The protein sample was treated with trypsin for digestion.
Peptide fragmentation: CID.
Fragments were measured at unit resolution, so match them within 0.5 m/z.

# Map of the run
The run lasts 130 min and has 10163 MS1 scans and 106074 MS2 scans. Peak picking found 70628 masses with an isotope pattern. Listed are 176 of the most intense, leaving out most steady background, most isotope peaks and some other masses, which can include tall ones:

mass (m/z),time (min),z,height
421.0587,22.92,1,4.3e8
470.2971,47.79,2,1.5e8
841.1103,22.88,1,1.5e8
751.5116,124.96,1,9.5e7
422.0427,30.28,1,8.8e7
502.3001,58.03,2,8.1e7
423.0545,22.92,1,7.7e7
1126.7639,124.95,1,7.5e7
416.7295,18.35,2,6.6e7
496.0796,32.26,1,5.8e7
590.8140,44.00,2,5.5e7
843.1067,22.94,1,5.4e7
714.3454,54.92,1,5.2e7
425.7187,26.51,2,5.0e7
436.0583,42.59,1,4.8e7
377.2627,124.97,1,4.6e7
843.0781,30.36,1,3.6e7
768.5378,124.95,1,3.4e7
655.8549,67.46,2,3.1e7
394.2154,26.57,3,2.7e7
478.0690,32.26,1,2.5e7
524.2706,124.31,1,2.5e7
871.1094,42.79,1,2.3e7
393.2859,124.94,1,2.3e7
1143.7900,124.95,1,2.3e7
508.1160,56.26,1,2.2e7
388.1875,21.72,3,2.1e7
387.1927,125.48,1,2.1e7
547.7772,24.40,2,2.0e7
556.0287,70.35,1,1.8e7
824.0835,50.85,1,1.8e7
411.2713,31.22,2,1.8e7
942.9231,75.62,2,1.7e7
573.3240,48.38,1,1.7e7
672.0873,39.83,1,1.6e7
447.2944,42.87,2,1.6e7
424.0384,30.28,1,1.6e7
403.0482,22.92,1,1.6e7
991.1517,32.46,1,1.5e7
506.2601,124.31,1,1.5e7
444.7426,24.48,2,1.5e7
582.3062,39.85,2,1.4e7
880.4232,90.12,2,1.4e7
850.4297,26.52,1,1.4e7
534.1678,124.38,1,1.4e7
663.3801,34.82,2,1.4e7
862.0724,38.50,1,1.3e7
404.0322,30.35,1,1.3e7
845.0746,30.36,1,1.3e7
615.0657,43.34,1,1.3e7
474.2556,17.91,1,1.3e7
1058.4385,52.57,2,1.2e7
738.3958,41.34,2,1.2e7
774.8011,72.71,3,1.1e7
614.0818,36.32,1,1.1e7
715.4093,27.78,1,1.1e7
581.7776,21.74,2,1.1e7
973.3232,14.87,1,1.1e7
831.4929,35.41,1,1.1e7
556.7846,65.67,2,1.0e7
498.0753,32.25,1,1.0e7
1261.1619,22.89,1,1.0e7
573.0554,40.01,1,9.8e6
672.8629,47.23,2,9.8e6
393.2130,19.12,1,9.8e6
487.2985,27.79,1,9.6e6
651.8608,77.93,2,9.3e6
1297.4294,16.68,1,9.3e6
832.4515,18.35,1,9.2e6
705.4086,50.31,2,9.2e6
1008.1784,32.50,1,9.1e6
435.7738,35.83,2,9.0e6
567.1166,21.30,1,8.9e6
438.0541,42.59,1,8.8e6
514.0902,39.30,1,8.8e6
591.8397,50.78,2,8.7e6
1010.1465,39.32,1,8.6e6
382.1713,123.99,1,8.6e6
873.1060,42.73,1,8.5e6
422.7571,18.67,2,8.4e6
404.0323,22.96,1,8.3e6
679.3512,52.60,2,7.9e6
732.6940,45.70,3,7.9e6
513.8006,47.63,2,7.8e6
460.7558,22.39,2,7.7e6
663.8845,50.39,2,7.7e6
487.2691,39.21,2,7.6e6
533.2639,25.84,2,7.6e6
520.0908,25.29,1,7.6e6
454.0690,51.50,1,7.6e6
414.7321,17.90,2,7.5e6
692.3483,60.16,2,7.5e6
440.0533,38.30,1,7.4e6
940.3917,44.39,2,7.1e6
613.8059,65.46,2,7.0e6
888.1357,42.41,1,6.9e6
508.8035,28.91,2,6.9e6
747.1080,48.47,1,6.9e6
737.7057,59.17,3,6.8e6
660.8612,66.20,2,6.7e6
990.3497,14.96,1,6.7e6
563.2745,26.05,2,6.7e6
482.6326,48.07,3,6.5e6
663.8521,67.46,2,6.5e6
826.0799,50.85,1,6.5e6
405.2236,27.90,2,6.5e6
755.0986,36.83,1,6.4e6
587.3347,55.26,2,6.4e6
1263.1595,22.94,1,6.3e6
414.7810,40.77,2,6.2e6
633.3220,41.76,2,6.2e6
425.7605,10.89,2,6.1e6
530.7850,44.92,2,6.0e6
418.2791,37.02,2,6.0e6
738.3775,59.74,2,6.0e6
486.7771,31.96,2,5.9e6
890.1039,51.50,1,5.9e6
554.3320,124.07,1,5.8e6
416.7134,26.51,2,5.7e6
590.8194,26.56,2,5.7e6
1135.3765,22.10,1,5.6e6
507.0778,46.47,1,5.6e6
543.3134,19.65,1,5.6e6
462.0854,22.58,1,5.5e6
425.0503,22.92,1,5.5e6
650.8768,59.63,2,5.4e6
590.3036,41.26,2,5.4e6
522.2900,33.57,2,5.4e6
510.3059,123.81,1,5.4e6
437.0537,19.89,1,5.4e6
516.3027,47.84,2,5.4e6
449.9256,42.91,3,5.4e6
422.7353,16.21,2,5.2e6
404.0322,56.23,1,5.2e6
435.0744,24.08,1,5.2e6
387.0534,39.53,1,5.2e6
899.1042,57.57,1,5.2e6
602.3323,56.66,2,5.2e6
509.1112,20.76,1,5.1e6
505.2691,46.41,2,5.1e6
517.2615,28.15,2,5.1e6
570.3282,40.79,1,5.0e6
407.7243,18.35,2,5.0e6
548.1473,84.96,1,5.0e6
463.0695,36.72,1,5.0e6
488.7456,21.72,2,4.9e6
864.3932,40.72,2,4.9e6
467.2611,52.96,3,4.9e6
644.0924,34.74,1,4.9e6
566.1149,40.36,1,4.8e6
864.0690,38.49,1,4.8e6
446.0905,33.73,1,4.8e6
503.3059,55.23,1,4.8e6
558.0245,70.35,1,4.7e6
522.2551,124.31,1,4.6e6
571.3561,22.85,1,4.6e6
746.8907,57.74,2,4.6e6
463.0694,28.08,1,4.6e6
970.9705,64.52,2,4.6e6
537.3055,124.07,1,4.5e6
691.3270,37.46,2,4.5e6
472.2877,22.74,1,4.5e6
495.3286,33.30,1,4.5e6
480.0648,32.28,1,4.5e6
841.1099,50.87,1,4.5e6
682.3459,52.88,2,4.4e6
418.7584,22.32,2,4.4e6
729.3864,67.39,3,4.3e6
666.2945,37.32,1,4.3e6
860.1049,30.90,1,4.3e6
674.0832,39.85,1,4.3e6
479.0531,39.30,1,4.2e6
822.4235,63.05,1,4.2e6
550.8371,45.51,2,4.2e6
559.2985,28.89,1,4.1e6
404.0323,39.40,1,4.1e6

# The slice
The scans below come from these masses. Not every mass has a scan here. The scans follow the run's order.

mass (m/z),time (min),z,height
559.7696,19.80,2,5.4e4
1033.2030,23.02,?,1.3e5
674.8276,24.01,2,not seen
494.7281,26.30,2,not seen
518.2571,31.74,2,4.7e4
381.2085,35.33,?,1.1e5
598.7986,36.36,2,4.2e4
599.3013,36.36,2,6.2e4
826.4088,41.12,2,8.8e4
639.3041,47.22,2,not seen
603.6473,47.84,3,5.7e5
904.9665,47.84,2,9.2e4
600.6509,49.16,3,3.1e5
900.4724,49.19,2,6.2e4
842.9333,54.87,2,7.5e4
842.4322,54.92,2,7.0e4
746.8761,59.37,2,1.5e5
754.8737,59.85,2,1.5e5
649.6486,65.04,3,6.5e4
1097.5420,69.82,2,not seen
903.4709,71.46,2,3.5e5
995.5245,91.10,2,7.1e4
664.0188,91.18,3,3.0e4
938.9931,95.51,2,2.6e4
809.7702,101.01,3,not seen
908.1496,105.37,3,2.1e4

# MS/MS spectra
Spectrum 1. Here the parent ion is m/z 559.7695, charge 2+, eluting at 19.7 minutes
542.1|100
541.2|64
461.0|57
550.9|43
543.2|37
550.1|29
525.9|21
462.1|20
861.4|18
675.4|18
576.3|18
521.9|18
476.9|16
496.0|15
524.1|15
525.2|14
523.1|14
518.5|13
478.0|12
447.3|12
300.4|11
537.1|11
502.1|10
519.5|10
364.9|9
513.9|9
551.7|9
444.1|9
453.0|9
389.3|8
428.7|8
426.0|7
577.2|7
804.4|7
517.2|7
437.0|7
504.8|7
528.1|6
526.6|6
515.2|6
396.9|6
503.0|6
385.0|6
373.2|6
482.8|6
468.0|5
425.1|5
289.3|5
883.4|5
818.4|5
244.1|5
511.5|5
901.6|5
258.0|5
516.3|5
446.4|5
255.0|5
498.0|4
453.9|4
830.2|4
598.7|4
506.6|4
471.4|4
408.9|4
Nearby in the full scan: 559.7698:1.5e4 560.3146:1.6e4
Rank 1: AGEGEVESAAAK, probability 0.99
Ions assigned: precursor-H2O 2+ = 550.9 | y9 = 861.4 | y7 = 675.4 | y6 = 576.3 | y10 2+ = 496.0 | y5 = 447.3 | b5 = 444.1 | y6 isotope = 577.2 | y8 = 804.4 | y3 = 289.3 | b10-H2O = 883.4 | b10 = 901.6

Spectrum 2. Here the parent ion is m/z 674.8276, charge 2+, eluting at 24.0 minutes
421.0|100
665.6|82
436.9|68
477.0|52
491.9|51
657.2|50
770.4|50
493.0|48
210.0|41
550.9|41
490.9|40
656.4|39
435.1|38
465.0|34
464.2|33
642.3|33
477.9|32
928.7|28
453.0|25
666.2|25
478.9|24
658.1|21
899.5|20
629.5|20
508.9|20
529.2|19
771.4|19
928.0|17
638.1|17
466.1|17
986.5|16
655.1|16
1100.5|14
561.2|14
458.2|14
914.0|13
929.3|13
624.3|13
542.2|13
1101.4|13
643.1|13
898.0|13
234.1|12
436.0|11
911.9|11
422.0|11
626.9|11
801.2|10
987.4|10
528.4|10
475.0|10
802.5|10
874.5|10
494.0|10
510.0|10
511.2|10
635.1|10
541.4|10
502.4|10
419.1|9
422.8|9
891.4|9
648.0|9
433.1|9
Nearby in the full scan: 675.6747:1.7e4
Rank 1: TFNSEGALASHSK, probability 0.99
Ions assigned: precursor-H2O 2+ = 665.6 | y8 = 770.4 | y11 2+ = 550.9 | y6 = 642.3 | y9 = 899.5 | y5 = 529.2 | y8 isotope = 771.4 | y10 = 986.5 | y11 = 1100.5 | b5-H2O = 561.2 | y4 = 458.2 | y12 2+ or y6-H2O = 624.3 | y11 isotope = 1101.4 | y6 isotope = 643.1 | y2 = 234.1 | y10 isotope = 987.4 | b8-H2O = 802.5 | b9 = 891.4 | b4-NH3 = 433.1

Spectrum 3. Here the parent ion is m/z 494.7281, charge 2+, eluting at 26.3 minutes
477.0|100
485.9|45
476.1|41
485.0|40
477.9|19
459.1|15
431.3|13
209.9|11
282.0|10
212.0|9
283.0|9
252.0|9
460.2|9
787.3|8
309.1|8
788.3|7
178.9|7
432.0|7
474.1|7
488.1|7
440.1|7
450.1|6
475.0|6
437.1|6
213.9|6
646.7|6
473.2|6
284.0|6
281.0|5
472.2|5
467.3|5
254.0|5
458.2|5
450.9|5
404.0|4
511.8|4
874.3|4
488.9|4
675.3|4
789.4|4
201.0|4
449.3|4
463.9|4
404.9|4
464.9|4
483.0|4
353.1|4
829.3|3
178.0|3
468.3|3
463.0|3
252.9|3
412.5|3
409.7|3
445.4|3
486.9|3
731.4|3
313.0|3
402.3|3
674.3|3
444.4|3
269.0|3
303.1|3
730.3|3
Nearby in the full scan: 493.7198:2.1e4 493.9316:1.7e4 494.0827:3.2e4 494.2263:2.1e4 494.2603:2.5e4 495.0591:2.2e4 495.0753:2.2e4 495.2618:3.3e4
Rank 1: ISGSDYSMK with an M+1 precursor, probability 0.30
Ions assigned: precursor-H2O 2+ = 485.0 | y7 = 787.3 | y8 = 874.3 | b2 = 201.0 | y6 = 730.3

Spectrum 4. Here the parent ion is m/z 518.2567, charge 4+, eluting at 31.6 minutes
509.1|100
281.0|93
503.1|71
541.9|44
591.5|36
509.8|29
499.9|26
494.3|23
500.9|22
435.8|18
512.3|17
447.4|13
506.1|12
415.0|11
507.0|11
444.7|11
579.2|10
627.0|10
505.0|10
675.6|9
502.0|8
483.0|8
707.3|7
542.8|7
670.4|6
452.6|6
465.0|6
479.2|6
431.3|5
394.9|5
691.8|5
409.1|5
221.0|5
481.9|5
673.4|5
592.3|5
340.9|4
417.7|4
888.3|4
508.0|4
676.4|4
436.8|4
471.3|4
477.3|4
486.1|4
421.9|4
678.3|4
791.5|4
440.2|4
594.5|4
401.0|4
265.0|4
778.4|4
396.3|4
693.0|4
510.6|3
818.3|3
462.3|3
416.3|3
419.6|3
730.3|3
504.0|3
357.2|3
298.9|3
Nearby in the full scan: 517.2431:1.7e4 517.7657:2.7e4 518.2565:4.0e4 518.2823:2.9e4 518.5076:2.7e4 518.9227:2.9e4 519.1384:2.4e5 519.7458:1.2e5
Rank 1: DHFDGSASAVGRPSPSAPVSK with an M+1 precursor, probability 0.99
Ions assigned: y11 2+ = 541.9 | y12 2+ = 591.5 | b10 2+ = 494.3 | y14 3+ = 447.4 | b9 2+ = 444.7 | y13 2+ = 627.0 | y14 2+ = 670.4 | b9 = 888.3 | b7 = 730.3

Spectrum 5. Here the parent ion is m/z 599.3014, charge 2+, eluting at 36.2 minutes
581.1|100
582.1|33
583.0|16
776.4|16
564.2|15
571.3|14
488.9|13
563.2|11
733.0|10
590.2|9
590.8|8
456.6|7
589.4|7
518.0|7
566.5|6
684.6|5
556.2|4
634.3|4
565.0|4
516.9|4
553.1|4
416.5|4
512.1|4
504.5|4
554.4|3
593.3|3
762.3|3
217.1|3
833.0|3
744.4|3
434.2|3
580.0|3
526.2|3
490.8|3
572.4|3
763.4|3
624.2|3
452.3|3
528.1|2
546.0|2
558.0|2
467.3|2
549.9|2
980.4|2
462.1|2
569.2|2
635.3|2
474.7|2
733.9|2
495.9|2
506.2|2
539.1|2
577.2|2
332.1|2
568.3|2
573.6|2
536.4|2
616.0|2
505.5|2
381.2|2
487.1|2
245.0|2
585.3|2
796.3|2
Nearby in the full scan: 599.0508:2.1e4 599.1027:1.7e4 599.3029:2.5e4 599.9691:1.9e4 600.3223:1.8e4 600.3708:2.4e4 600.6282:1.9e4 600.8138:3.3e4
Rank 1: TDAFGAATTSVR with an M+1 precursor, probability 0.35
Ions assigned: y5 or b6 = 563.2 | y8 = 762.3 | b2 = 217.1 | y8-H2O = 744.4 | y10 = 980.4 | y4 = 462.1

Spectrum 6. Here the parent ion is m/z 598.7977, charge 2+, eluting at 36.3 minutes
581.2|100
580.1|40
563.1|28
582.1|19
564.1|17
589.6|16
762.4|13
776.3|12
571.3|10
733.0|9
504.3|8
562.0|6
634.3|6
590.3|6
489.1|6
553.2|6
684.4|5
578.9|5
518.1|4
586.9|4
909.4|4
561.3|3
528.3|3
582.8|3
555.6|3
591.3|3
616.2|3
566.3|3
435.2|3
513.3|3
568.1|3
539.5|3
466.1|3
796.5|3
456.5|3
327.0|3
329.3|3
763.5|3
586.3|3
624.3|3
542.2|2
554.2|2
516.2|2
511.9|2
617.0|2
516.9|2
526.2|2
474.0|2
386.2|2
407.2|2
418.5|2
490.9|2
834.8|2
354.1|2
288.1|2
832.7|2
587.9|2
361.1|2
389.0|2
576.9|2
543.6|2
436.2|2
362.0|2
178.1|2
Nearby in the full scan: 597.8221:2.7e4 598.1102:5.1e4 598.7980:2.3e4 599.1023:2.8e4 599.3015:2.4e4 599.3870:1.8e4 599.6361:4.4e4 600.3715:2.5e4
Rank 1: TDAFGAATTSVR, probability 0.99
Ions assigned: b6 = 563.1 | precursor-H2O 2+ = 589.6 | y8 = 762.4 | y9 = 909.4 | b4 = 435.2 | y8 isotope = 763.5 | a4 = 407.2 | b3 = 288.1 | y3 = 361.1

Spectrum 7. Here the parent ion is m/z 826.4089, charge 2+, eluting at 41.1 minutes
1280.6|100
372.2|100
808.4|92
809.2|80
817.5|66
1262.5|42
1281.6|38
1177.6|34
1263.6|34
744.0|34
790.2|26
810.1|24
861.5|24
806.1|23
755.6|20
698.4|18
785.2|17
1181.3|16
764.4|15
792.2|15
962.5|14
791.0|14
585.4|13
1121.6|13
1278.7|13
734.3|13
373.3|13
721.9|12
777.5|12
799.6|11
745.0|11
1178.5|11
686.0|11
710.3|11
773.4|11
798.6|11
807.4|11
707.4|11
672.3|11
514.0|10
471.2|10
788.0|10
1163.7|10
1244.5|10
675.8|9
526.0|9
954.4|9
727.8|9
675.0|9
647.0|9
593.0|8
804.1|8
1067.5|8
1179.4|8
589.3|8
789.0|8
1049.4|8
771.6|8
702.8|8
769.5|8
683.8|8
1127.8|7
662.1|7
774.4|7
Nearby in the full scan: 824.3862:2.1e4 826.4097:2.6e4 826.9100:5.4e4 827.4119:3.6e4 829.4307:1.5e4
Rank 1: AAC(+57.02)ATGGTTYLNVPAGK, probability 0.99
Ions assigned: b13 = 1280.6 | y4 = 372.2 | precursor-H2O 2+ = 817.5 | b13-H2O = 1262.5 | b13 isotope = 1281.6 | y12 = 1177.6 | b13-H2O isotope = 1263.6 | y8 = 861.5 | y15 2+ = 755.6 | y7 = 698.4 | y9 = 962.5 | y6 = 585.4 | y13 = 1278.7 | y4 isotope = 373.3 | y12 isotope = 1178.5 | b8-H2O = 672.3 | y5 = 471.2 | b10 = 954.4 | b11 = 1067.5 | b7 or y12 2+ = 589.3 | b11-H2O = 1049.4

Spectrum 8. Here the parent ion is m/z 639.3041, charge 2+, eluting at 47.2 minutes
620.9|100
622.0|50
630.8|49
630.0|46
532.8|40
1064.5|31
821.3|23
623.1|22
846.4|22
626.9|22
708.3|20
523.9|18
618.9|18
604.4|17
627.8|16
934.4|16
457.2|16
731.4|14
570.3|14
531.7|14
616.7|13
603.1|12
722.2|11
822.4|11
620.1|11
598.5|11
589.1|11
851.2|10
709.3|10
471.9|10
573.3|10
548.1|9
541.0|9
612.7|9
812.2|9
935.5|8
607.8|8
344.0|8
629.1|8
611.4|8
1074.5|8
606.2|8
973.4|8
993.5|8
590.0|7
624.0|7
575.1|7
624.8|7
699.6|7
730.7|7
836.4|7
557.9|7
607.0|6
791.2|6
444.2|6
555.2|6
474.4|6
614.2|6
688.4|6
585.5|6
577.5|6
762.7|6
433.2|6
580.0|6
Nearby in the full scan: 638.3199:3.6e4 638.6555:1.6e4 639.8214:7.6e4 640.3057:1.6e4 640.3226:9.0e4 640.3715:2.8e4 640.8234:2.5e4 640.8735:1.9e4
Rank 1: DDILLDC(+57.02)GATGK, probability 0.99
Ions assigned: precursor-H2O 2+ = 630.0 | y8 = 821.3 | y7 = 708.3 | y9 = 934.4 | b4 = 457.2 | b5 = 570.3 | y8 isotope = 822.4 | y7 isotope = 709.3 | y9 isotope = 935.5 | b3 = 344.0 | b10 = 1074.5 | b9 = 973.4 | y6-H2O = 575.1 | y5 = 433.2

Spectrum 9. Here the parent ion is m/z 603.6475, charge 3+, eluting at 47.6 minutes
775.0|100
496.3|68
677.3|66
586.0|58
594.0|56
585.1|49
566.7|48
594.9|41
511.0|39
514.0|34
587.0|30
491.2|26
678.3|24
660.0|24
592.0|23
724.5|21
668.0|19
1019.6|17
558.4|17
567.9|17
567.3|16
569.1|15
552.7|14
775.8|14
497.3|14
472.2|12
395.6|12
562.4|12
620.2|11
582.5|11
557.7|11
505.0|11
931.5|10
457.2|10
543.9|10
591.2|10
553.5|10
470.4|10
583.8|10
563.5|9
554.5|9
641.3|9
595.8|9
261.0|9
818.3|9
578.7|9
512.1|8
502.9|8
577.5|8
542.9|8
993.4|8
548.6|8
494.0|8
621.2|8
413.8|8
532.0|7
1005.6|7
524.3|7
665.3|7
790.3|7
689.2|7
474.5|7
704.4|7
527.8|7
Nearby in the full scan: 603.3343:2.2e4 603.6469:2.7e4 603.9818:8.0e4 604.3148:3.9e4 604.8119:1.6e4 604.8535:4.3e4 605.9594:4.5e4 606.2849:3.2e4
Rank 1: FLTLTDKEALGEGDTAK, probability 0.99
Ions assigned: y15 2+ = 775.0 | y7 = 677.3 | b10 2+ = 566.7 | y5 = 491.2 | y7 isotope = 678.3 | b12 2+ = 660.0 | y14 2+ = 724.5 | y13 2+ = 668.0 | b9 = 1019.6 | y8 2+ = 395.6 | y6 = 620.2 | b4-H2O = 457.2 | b2 = 261.0 | y8 = 790.3

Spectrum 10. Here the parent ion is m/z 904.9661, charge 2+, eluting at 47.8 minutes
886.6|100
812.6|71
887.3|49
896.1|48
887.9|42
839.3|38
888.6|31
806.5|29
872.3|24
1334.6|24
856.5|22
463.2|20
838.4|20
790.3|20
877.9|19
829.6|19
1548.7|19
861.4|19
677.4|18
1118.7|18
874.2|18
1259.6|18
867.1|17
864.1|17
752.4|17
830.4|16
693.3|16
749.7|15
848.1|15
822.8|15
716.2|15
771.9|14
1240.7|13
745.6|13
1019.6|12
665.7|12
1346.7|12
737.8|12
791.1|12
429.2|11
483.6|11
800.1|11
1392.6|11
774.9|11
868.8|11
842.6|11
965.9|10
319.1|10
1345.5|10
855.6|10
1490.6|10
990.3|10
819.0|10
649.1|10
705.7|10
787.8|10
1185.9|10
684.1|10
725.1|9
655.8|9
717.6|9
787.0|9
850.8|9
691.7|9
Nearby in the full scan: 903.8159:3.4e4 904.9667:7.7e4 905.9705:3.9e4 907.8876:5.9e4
The same neutral mass as scan 9, in a different charge state and at about the same time. Recurring here: that scan's b9, y7, y8 and y15 2+.
Rank 1: FLTLTDKEALGEGDTAK, probability 0.99
Ions assigned: precursor-H2O 2+ = 896.1 | y13 = 1334.6 | y8 = 790.3 | y15 = 1548.7 | y9 = 861.4 | y7 = 677.4 | y11 = 1118.7 | b9 = 1019.6 | y8 isotope = 791.1 | y15 2+ = 774.9 | y3 = 319.1 | b14 = 1490.6 | y10 = 990.3

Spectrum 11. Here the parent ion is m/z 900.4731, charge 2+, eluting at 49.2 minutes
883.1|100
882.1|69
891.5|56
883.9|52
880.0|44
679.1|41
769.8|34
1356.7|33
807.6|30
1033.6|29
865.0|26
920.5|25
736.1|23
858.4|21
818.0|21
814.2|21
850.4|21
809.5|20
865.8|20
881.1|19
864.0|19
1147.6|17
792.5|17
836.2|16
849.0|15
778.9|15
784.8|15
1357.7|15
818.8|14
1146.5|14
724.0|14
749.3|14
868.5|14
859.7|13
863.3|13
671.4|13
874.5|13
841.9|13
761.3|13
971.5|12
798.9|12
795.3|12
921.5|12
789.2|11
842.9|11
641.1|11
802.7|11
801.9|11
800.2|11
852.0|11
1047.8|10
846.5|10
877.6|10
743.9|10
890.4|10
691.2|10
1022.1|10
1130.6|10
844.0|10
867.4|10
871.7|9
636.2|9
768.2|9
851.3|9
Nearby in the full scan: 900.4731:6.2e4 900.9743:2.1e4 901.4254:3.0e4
Rank 1: EDQAPLILIQDSDSKK, probability 0.99
Ions assigned: precursor-H2O 2+ = 891.5 | y12 2+ or y6 = 679.1 | y12 = 1356.7 | y7 = 807.6 | y9 = 1033.6 | y8 = 920.5 | y15 2+ = 836.2 | y12 isotope = 1357.7 | y10 = 1146.5 | b7-H2O = 749.3 | y8 isotope = 921.5 | b6-H2O = 636.2

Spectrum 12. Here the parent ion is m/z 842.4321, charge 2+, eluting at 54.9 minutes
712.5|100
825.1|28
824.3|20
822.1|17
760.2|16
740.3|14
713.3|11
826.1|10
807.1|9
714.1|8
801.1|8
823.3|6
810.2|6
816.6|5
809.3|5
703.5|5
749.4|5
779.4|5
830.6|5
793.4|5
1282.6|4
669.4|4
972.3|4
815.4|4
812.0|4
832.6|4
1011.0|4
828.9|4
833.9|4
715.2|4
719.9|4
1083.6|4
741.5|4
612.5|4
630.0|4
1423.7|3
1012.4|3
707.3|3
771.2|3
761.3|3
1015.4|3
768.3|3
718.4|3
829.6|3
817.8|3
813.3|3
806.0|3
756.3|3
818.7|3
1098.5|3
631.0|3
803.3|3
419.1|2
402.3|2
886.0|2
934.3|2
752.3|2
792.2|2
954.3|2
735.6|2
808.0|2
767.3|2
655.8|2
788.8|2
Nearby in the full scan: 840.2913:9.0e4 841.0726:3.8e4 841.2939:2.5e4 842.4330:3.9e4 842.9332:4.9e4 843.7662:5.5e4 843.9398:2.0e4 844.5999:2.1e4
Rank 1: FLPGGEAEDVGPLPGTK, probability 0.99
Ions assigned: y15 2+ = 712.5 | b13 = 1282.6 | y7 = 669.4 | y11 = 1083.6 | y6 = 612.5 | y15 = 1423.7 | y10 = 1012.4 | b10 = 1015.4 | y8 = 768.3 | y4 = 402.3

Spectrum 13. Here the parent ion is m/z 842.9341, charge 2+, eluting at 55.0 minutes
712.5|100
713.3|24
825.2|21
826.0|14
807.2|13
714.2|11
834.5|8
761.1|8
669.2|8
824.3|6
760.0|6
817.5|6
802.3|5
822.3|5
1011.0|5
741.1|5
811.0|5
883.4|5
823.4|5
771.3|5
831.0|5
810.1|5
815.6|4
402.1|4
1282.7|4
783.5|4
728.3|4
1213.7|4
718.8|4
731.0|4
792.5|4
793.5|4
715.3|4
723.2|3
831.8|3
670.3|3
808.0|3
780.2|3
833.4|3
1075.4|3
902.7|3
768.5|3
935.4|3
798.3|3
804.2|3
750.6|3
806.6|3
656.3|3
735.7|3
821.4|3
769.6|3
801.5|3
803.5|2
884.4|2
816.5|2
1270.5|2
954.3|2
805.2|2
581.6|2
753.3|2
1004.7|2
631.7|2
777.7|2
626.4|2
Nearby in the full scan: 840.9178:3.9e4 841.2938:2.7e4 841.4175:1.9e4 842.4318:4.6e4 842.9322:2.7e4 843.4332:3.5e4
Rank 1: FLPGGEAEDVGPLPGTK with an M+1 precursor, probability 0.55
Ions assigned: y15 2+ = 712.5 | y7 = 669.2 | y9 = 883.4 | y4 = 402.1 | b13 = 1282.7 | y7 isotope = 670.3 | y8 = 768.5 | b8 = 801.5 | y9 isotope = 884.4

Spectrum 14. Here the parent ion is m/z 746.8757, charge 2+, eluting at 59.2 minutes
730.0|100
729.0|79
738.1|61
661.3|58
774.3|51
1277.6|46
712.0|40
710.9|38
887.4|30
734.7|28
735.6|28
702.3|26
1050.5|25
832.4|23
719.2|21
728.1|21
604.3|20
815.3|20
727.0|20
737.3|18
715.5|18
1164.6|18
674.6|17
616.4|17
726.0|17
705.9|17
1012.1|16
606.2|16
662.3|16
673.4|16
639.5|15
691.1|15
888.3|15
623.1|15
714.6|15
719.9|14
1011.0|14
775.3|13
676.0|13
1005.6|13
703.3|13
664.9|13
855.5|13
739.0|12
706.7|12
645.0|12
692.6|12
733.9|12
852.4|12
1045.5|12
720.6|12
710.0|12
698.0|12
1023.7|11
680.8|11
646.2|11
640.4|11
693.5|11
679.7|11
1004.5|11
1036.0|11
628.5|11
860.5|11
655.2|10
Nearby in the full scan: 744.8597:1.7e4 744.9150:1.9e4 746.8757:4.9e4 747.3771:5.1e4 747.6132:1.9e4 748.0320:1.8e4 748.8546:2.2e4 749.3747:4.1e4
Rank 1: SQLNYILGDNPMK, probability 0.99
Ions assigned: precursor-H2O 2+ = 738.1 | y6 = 661.3 | y7 = 774.3 | y11 = 1277.6 | y8 = 887.4 | b6-NH3 = 702.3 | y9 = 1050.5 | b7 = 832.4 | y5 = 604.3 | y10 = 1164.6 | b5 = 606.2 | y6 isotope = 662.3 | y11 2+ = 639.5 | y8 isotope = 888.3 | y7 isotope = 775.3 | b6-NH3 isotope = 703.3 | b9 = 1004.5

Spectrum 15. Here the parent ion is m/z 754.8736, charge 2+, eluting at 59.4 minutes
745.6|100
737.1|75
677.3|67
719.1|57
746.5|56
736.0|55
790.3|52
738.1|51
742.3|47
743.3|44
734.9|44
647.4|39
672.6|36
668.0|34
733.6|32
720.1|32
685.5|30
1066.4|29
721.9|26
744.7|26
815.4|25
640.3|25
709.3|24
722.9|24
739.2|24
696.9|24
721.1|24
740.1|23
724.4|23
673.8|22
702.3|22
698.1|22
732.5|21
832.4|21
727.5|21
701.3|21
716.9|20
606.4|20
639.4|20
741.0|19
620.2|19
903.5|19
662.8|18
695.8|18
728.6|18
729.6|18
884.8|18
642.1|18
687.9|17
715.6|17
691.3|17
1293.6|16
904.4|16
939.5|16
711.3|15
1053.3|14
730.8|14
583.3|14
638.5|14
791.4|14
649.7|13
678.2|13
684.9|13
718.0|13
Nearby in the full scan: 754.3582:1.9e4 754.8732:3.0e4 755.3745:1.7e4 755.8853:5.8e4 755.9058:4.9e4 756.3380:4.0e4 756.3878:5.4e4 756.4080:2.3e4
Relative to scan 14, this peptide measures about 16.00 Da heavier. Shared peaks include that scan's b5 and b7. Shifted by that mass: that scan's y5 to 620.2, y6 to 677.3, y7 to 790.3, y8 to 903.5, y9 to 1066.4.
Rank 1: SQLNYILGDNPM(+15.99)K, probability 0.99
Ions assigned: precursor-H2O 2+ = 745.6 | y6 = 677.3 | b6 = 719.1 | y7 = 790.3 | y11 2+ = 647.4 | b6 isotope = 720.1 | y9 = 1066.4 | b7-NH3 = 815.4 | b6-NH3 or y12-H2O 2+ = 702.3 | b7 = 832.4 | b6-H2O = 701.3 | b5 = 606.4 | y5 = 620.2 | y8 = 903.5 | y11 = 1293.6 | y12 2+ = 711.3 | y7 isotope = 791.4 | y6 isotope = 678.2

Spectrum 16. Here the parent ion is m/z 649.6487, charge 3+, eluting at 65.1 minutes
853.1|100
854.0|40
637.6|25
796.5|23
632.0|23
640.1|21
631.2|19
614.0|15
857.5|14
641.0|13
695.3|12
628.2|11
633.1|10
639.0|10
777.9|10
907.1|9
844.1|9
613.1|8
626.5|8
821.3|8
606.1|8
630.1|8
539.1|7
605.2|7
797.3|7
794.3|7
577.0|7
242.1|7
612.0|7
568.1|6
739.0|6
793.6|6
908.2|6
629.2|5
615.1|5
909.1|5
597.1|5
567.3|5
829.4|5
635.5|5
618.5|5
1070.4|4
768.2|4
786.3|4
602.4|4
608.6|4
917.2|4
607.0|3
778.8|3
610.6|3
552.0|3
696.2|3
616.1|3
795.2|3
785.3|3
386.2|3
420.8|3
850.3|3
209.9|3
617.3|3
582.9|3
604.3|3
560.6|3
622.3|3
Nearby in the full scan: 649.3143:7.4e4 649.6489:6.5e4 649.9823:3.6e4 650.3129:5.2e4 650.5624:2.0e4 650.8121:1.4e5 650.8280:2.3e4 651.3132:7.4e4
Rank 1: LQIDC(+57.02)LHNSAVM(+15.99)ELMR with an M+1 precursor, probability 0.75; LQIDC(+57.02)LHNSAVMELM(+15.99)R with an M+1 precursor, probability 0.20
Too few site-determining ions to place the modification firmly.
Ions assigned under the best match: y14 2+ = 853.1 | y13 2+ = 796.5 | y5 = 695.3 | y14-H2O 2+ = 844.1 | b5-NH3 = 613.1 | b11 2+ = 626.5 | y6 = 794.3 | b10 2+ = 577.0 | b2 = 242.1 | y12 2+ = 739.0 | y15 2+ = 917.2 | y5 isotope = 696.2 | y6 isotope = 795.2

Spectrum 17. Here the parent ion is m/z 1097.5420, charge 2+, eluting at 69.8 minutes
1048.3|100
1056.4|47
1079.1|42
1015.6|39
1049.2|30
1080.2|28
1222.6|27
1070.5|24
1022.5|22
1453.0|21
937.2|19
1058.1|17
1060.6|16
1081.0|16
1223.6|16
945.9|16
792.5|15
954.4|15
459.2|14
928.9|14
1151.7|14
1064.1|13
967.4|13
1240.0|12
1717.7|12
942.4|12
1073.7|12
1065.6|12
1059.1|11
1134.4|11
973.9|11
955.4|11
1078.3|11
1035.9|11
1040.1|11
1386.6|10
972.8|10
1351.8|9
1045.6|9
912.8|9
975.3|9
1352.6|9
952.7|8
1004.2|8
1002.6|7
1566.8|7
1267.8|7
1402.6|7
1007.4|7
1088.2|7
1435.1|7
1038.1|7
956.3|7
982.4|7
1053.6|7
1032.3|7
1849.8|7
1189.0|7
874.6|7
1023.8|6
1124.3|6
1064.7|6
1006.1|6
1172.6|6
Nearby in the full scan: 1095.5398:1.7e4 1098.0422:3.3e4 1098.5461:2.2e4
Rank 1: SSEPVELTEAETEYAVNVVK, probability 0.99
Ions assigned: a10 = 1015.6 | y11 = 1222.6 | y9 = 1022.5 | y13 = 1453.0 | y17-H2O 2+ = 937.2 | y11 isotope = 1223.6 | y17 2+ = 945.9 | y7 = 792.5 | b9-H2O = 954.4 | y4 = 459.2 | y10 = 1151.7 | b16-H2O = 1717.7 | b9-H2O isotope = 955.4 | y12 = 1351.8 | y12 isotope = 1352.6 | b13 = 1402.6 | b17 = 1849.8 | b11 = 1172.6

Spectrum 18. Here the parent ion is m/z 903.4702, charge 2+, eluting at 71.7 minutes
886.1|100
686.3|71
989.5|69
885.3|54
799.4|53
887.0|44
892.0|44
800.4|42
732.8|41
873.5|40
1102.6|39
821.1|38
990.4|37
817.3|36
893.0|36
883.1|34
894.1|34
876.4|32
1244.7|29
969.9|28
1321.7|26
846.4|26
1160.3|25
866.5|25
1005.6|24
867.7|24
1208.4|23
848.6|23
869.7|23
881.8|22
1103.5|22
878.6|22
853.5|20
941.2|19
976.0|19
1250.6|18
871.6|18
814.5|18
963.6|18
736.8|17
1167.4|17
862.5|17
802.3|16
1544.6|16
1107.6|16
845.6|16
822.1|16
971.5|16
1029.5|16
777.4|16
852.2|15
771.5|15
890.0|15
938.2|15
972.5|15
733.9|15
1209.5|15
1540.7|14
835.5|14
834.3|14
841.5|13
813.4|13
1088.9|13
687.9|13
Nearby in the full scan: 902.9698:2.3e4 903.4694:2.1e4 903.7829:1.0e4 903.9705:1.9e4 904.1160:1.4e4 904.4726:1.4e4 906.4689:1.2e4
Rank 1: LGSLILDSNDFSGEIPK with an M+1 precursor, probability 0.50
Ions assigned: b8 = 799.4 | b12-H2O = 1244.7 | y12 = 1321.7 | y16 2+ = 846.4 | y11 = 1208.4 | y7 = 777.4 | y11 isotope = 1209.5

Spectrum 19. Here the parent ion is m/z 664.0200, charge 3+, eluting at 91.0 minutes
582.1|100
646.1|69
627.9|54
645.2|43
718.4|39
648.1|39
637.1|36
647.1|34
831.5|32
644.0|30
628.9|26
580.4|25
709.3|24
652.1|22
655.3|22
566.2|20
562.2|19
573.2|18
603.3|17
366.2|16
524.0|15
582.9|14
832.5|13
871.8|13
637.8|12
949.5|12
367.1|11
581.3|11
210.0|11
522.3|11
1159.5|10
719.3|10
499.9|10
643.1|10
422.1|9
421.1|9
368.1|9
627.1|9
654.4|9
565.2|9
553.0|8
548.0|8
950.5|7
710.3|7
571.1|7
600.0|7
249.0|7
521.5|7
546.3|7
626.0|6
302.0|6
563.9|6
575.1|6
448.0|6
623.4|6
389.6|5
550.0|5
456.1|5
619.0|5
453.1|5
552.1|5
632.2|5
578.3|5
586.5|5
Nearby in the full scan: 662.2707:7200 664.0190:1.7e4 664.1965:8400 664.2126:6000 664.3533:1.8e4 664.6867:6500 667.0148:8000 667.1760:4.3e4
Rank 1: FTPNIDFNPLIDPLFAR, probability 0.99
Ions assigned: b11-H2O 2+ = 627.9 | y6 = 718.4 | b11 2+ = 637.1 | y7 = 831.5 | b10 2+ = 580.4 | y12 2+ = 709.3 | y11 2+ = 652.1 | b5 = 573.2 | y5 = 603.3 | b9 2+ = 524.0 | y7 isotope = 832.5 | y15 2+ = 871.8 | b8 = 949.5 | b10 = 1159.5 | y6 isotope = 719.3 | y11-H2O 2+ = 643.1 | b8 isotope = 950.5 | b2 = 249.0 | y9 2+ = 521.5 | y10 2+ = 578.3

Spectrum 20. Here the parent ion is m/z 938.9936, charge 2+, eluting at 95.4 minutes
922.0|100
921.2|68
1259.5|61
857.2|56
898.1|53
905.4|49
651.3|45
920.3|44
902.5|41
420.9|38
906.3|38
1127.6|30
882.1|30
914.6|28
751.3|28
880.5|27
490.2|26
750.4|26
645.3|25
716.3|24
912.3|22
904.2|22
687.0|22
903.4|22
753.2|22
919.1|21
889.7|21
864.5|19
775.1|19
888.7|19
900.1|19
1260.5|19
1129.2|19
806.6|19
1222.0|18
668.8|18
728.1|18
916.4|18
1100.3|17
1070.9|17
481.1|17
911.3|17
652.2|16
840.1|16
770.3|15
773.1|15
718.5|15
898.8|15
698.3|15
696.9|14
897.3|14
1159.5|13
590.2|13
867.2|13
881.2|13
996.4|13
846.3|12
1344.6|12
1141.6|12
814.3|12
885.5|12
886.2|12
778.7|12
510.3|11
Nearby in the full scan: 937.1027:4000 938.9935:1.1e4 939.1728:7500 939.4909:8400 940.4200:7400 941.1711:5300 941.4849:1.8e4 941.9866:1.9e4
Rank 1: ELFDLPLDAIFINSNR, probability 0.90
Ions assigned: y11 = 1259.5 | b10 = 1127.6 | y4 = 490.2 | y6 = 750.4 | y12 2+ = 687.0 | y11 isotope = 1260.5 | a5 = 590.2 | b9-H2O = 996.4

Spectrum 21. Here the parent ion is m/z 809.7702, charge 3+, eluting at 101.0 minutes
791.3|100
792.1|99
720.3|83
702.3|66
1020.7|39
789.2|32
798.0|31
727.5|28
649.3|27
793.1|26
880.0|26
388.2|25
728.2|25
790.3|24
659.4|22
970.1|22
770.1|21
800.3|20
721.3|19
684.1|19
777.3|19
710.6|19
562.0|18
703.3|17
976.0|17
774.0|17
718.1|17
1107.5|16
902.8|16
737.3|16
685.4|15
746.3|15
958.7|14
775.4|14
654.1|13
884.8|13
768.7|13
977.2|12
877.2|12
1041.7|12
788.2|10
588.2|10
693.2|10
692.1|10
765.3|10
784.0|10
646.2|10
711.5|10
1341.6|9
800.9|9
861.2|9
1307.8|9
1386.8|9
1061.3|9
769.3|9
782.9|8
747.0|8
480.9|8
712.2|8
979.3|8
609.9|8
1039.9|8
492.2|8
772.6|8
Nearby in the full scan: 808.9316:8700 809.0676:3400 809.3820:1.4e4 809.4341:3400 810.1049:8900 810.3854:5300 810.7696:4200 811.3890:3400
Rank 1: LGASTVEAQEGVAIEIAEAVTGALK, probability 0.85
Ions assigned: b21 2+ = 1020.7 | y4 = 388.2 | y7 = 659.4 | b20 2+ = 970.1 | y14 2+ = 693.2

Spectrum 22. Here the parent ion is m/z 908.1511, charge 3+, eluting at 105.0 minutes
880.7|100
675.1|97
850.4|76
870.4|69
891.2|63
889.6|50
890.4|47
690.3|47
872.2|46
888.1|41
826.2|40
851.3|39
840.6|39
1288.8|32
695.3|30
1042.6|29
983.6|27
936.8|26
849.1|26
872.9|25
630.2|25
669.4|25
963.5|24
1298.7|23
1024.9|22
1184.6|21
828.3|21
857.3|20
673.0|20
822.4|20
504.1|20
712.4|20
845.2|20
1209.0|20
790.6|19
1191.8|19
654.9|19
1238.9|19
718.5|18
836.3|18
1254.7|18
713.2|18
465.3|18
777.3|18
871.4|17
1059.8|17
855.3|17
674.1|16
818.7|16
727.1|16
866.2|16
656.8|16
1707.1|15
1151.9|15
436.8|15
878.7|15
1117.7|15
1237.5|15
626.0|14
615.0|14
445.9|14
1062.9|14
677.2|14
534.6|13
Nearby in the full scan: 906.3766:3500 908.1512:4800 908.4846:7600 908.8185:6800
Rank 1: TLIYLAGSASAEVIADIALC(+57.02)PFEAVK, probability 0.90
Ions assigned: b18 2+ = 880.7 | y7 = 850.4 | y6 = 690.3 | y7 isotope = 851.3 | b25 2+ = 1288.8 | b14 2+ = 695.3 | b19 2+ = 936.8 | y8 = 963.5 | y20 2+ = 1024.9 | b17 2+ = 845.2 | b24 2+ = 1238.9 | y24 2+ = 1254.7 | b9 2+ = 445.9

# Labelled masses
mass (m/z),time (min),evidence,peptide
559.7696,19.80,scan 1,AGEGEVESAAAK
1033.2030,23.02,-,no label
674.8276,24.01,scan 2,TFNSEGALASHSK
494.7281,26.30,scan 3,ISGSDYSMK with an M+1 precursor (only a guess)
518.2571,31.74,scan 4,DHFDGSASAVGRPSPSAPVSK with an M+1 precursor
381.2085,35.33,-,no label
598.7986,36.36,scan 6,TDAFGAATTSVR
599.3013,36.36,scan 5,TDAFGAATTSVR with an M+1 precursor (only a guess)
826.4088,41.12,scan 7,AAC(+57.02)ATGGTTYLNVPAGK
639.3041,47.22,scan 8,DDILLDC(+57.02)GATGK
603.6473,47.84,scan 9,FLTLTDKEALGEGDTAK
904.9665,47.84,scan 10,FLTLTDKEALGEGDTAK
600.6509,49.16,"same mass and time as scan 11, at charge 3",EDQAPLILIQDSDSKK
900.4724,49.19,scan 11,EDQAPLILIQDSDSKK
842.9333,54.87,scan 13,FLPGGEAEDVGPLPGTK with an M+1 precursor (uncertain)
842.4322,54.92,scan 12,FLPGGEAEDVGPLPGTK
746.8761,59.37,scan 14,SQLNYILGDNPMK
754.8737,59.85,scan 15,SQLNYILGDNPM(+15.99)K
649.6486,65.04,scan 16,LQIDC(+57.02)LHNSAVM(+15.99)ELMR with an M+1 precursor (site uncertain)
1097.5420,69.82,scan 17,SSEPVELTEAETEYAVNVVK
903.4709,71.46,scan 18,LGSLILDSNDFSGEIPK with an M+1 precursor (uncertain)
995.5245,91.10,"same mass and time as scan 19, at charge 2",FTPNIDFNPLIDPLFAR
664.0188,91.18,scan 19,FTPNIDFNPLIDPLFAR
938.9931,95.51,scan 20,ELFDLPLDAIFINSNR
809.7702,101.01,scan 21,LGASTVEAQEGVAIEIAEAVTGALK
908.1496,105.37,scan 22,TLIYLAGSASAEVIADIALC(+57.02)PFEAVK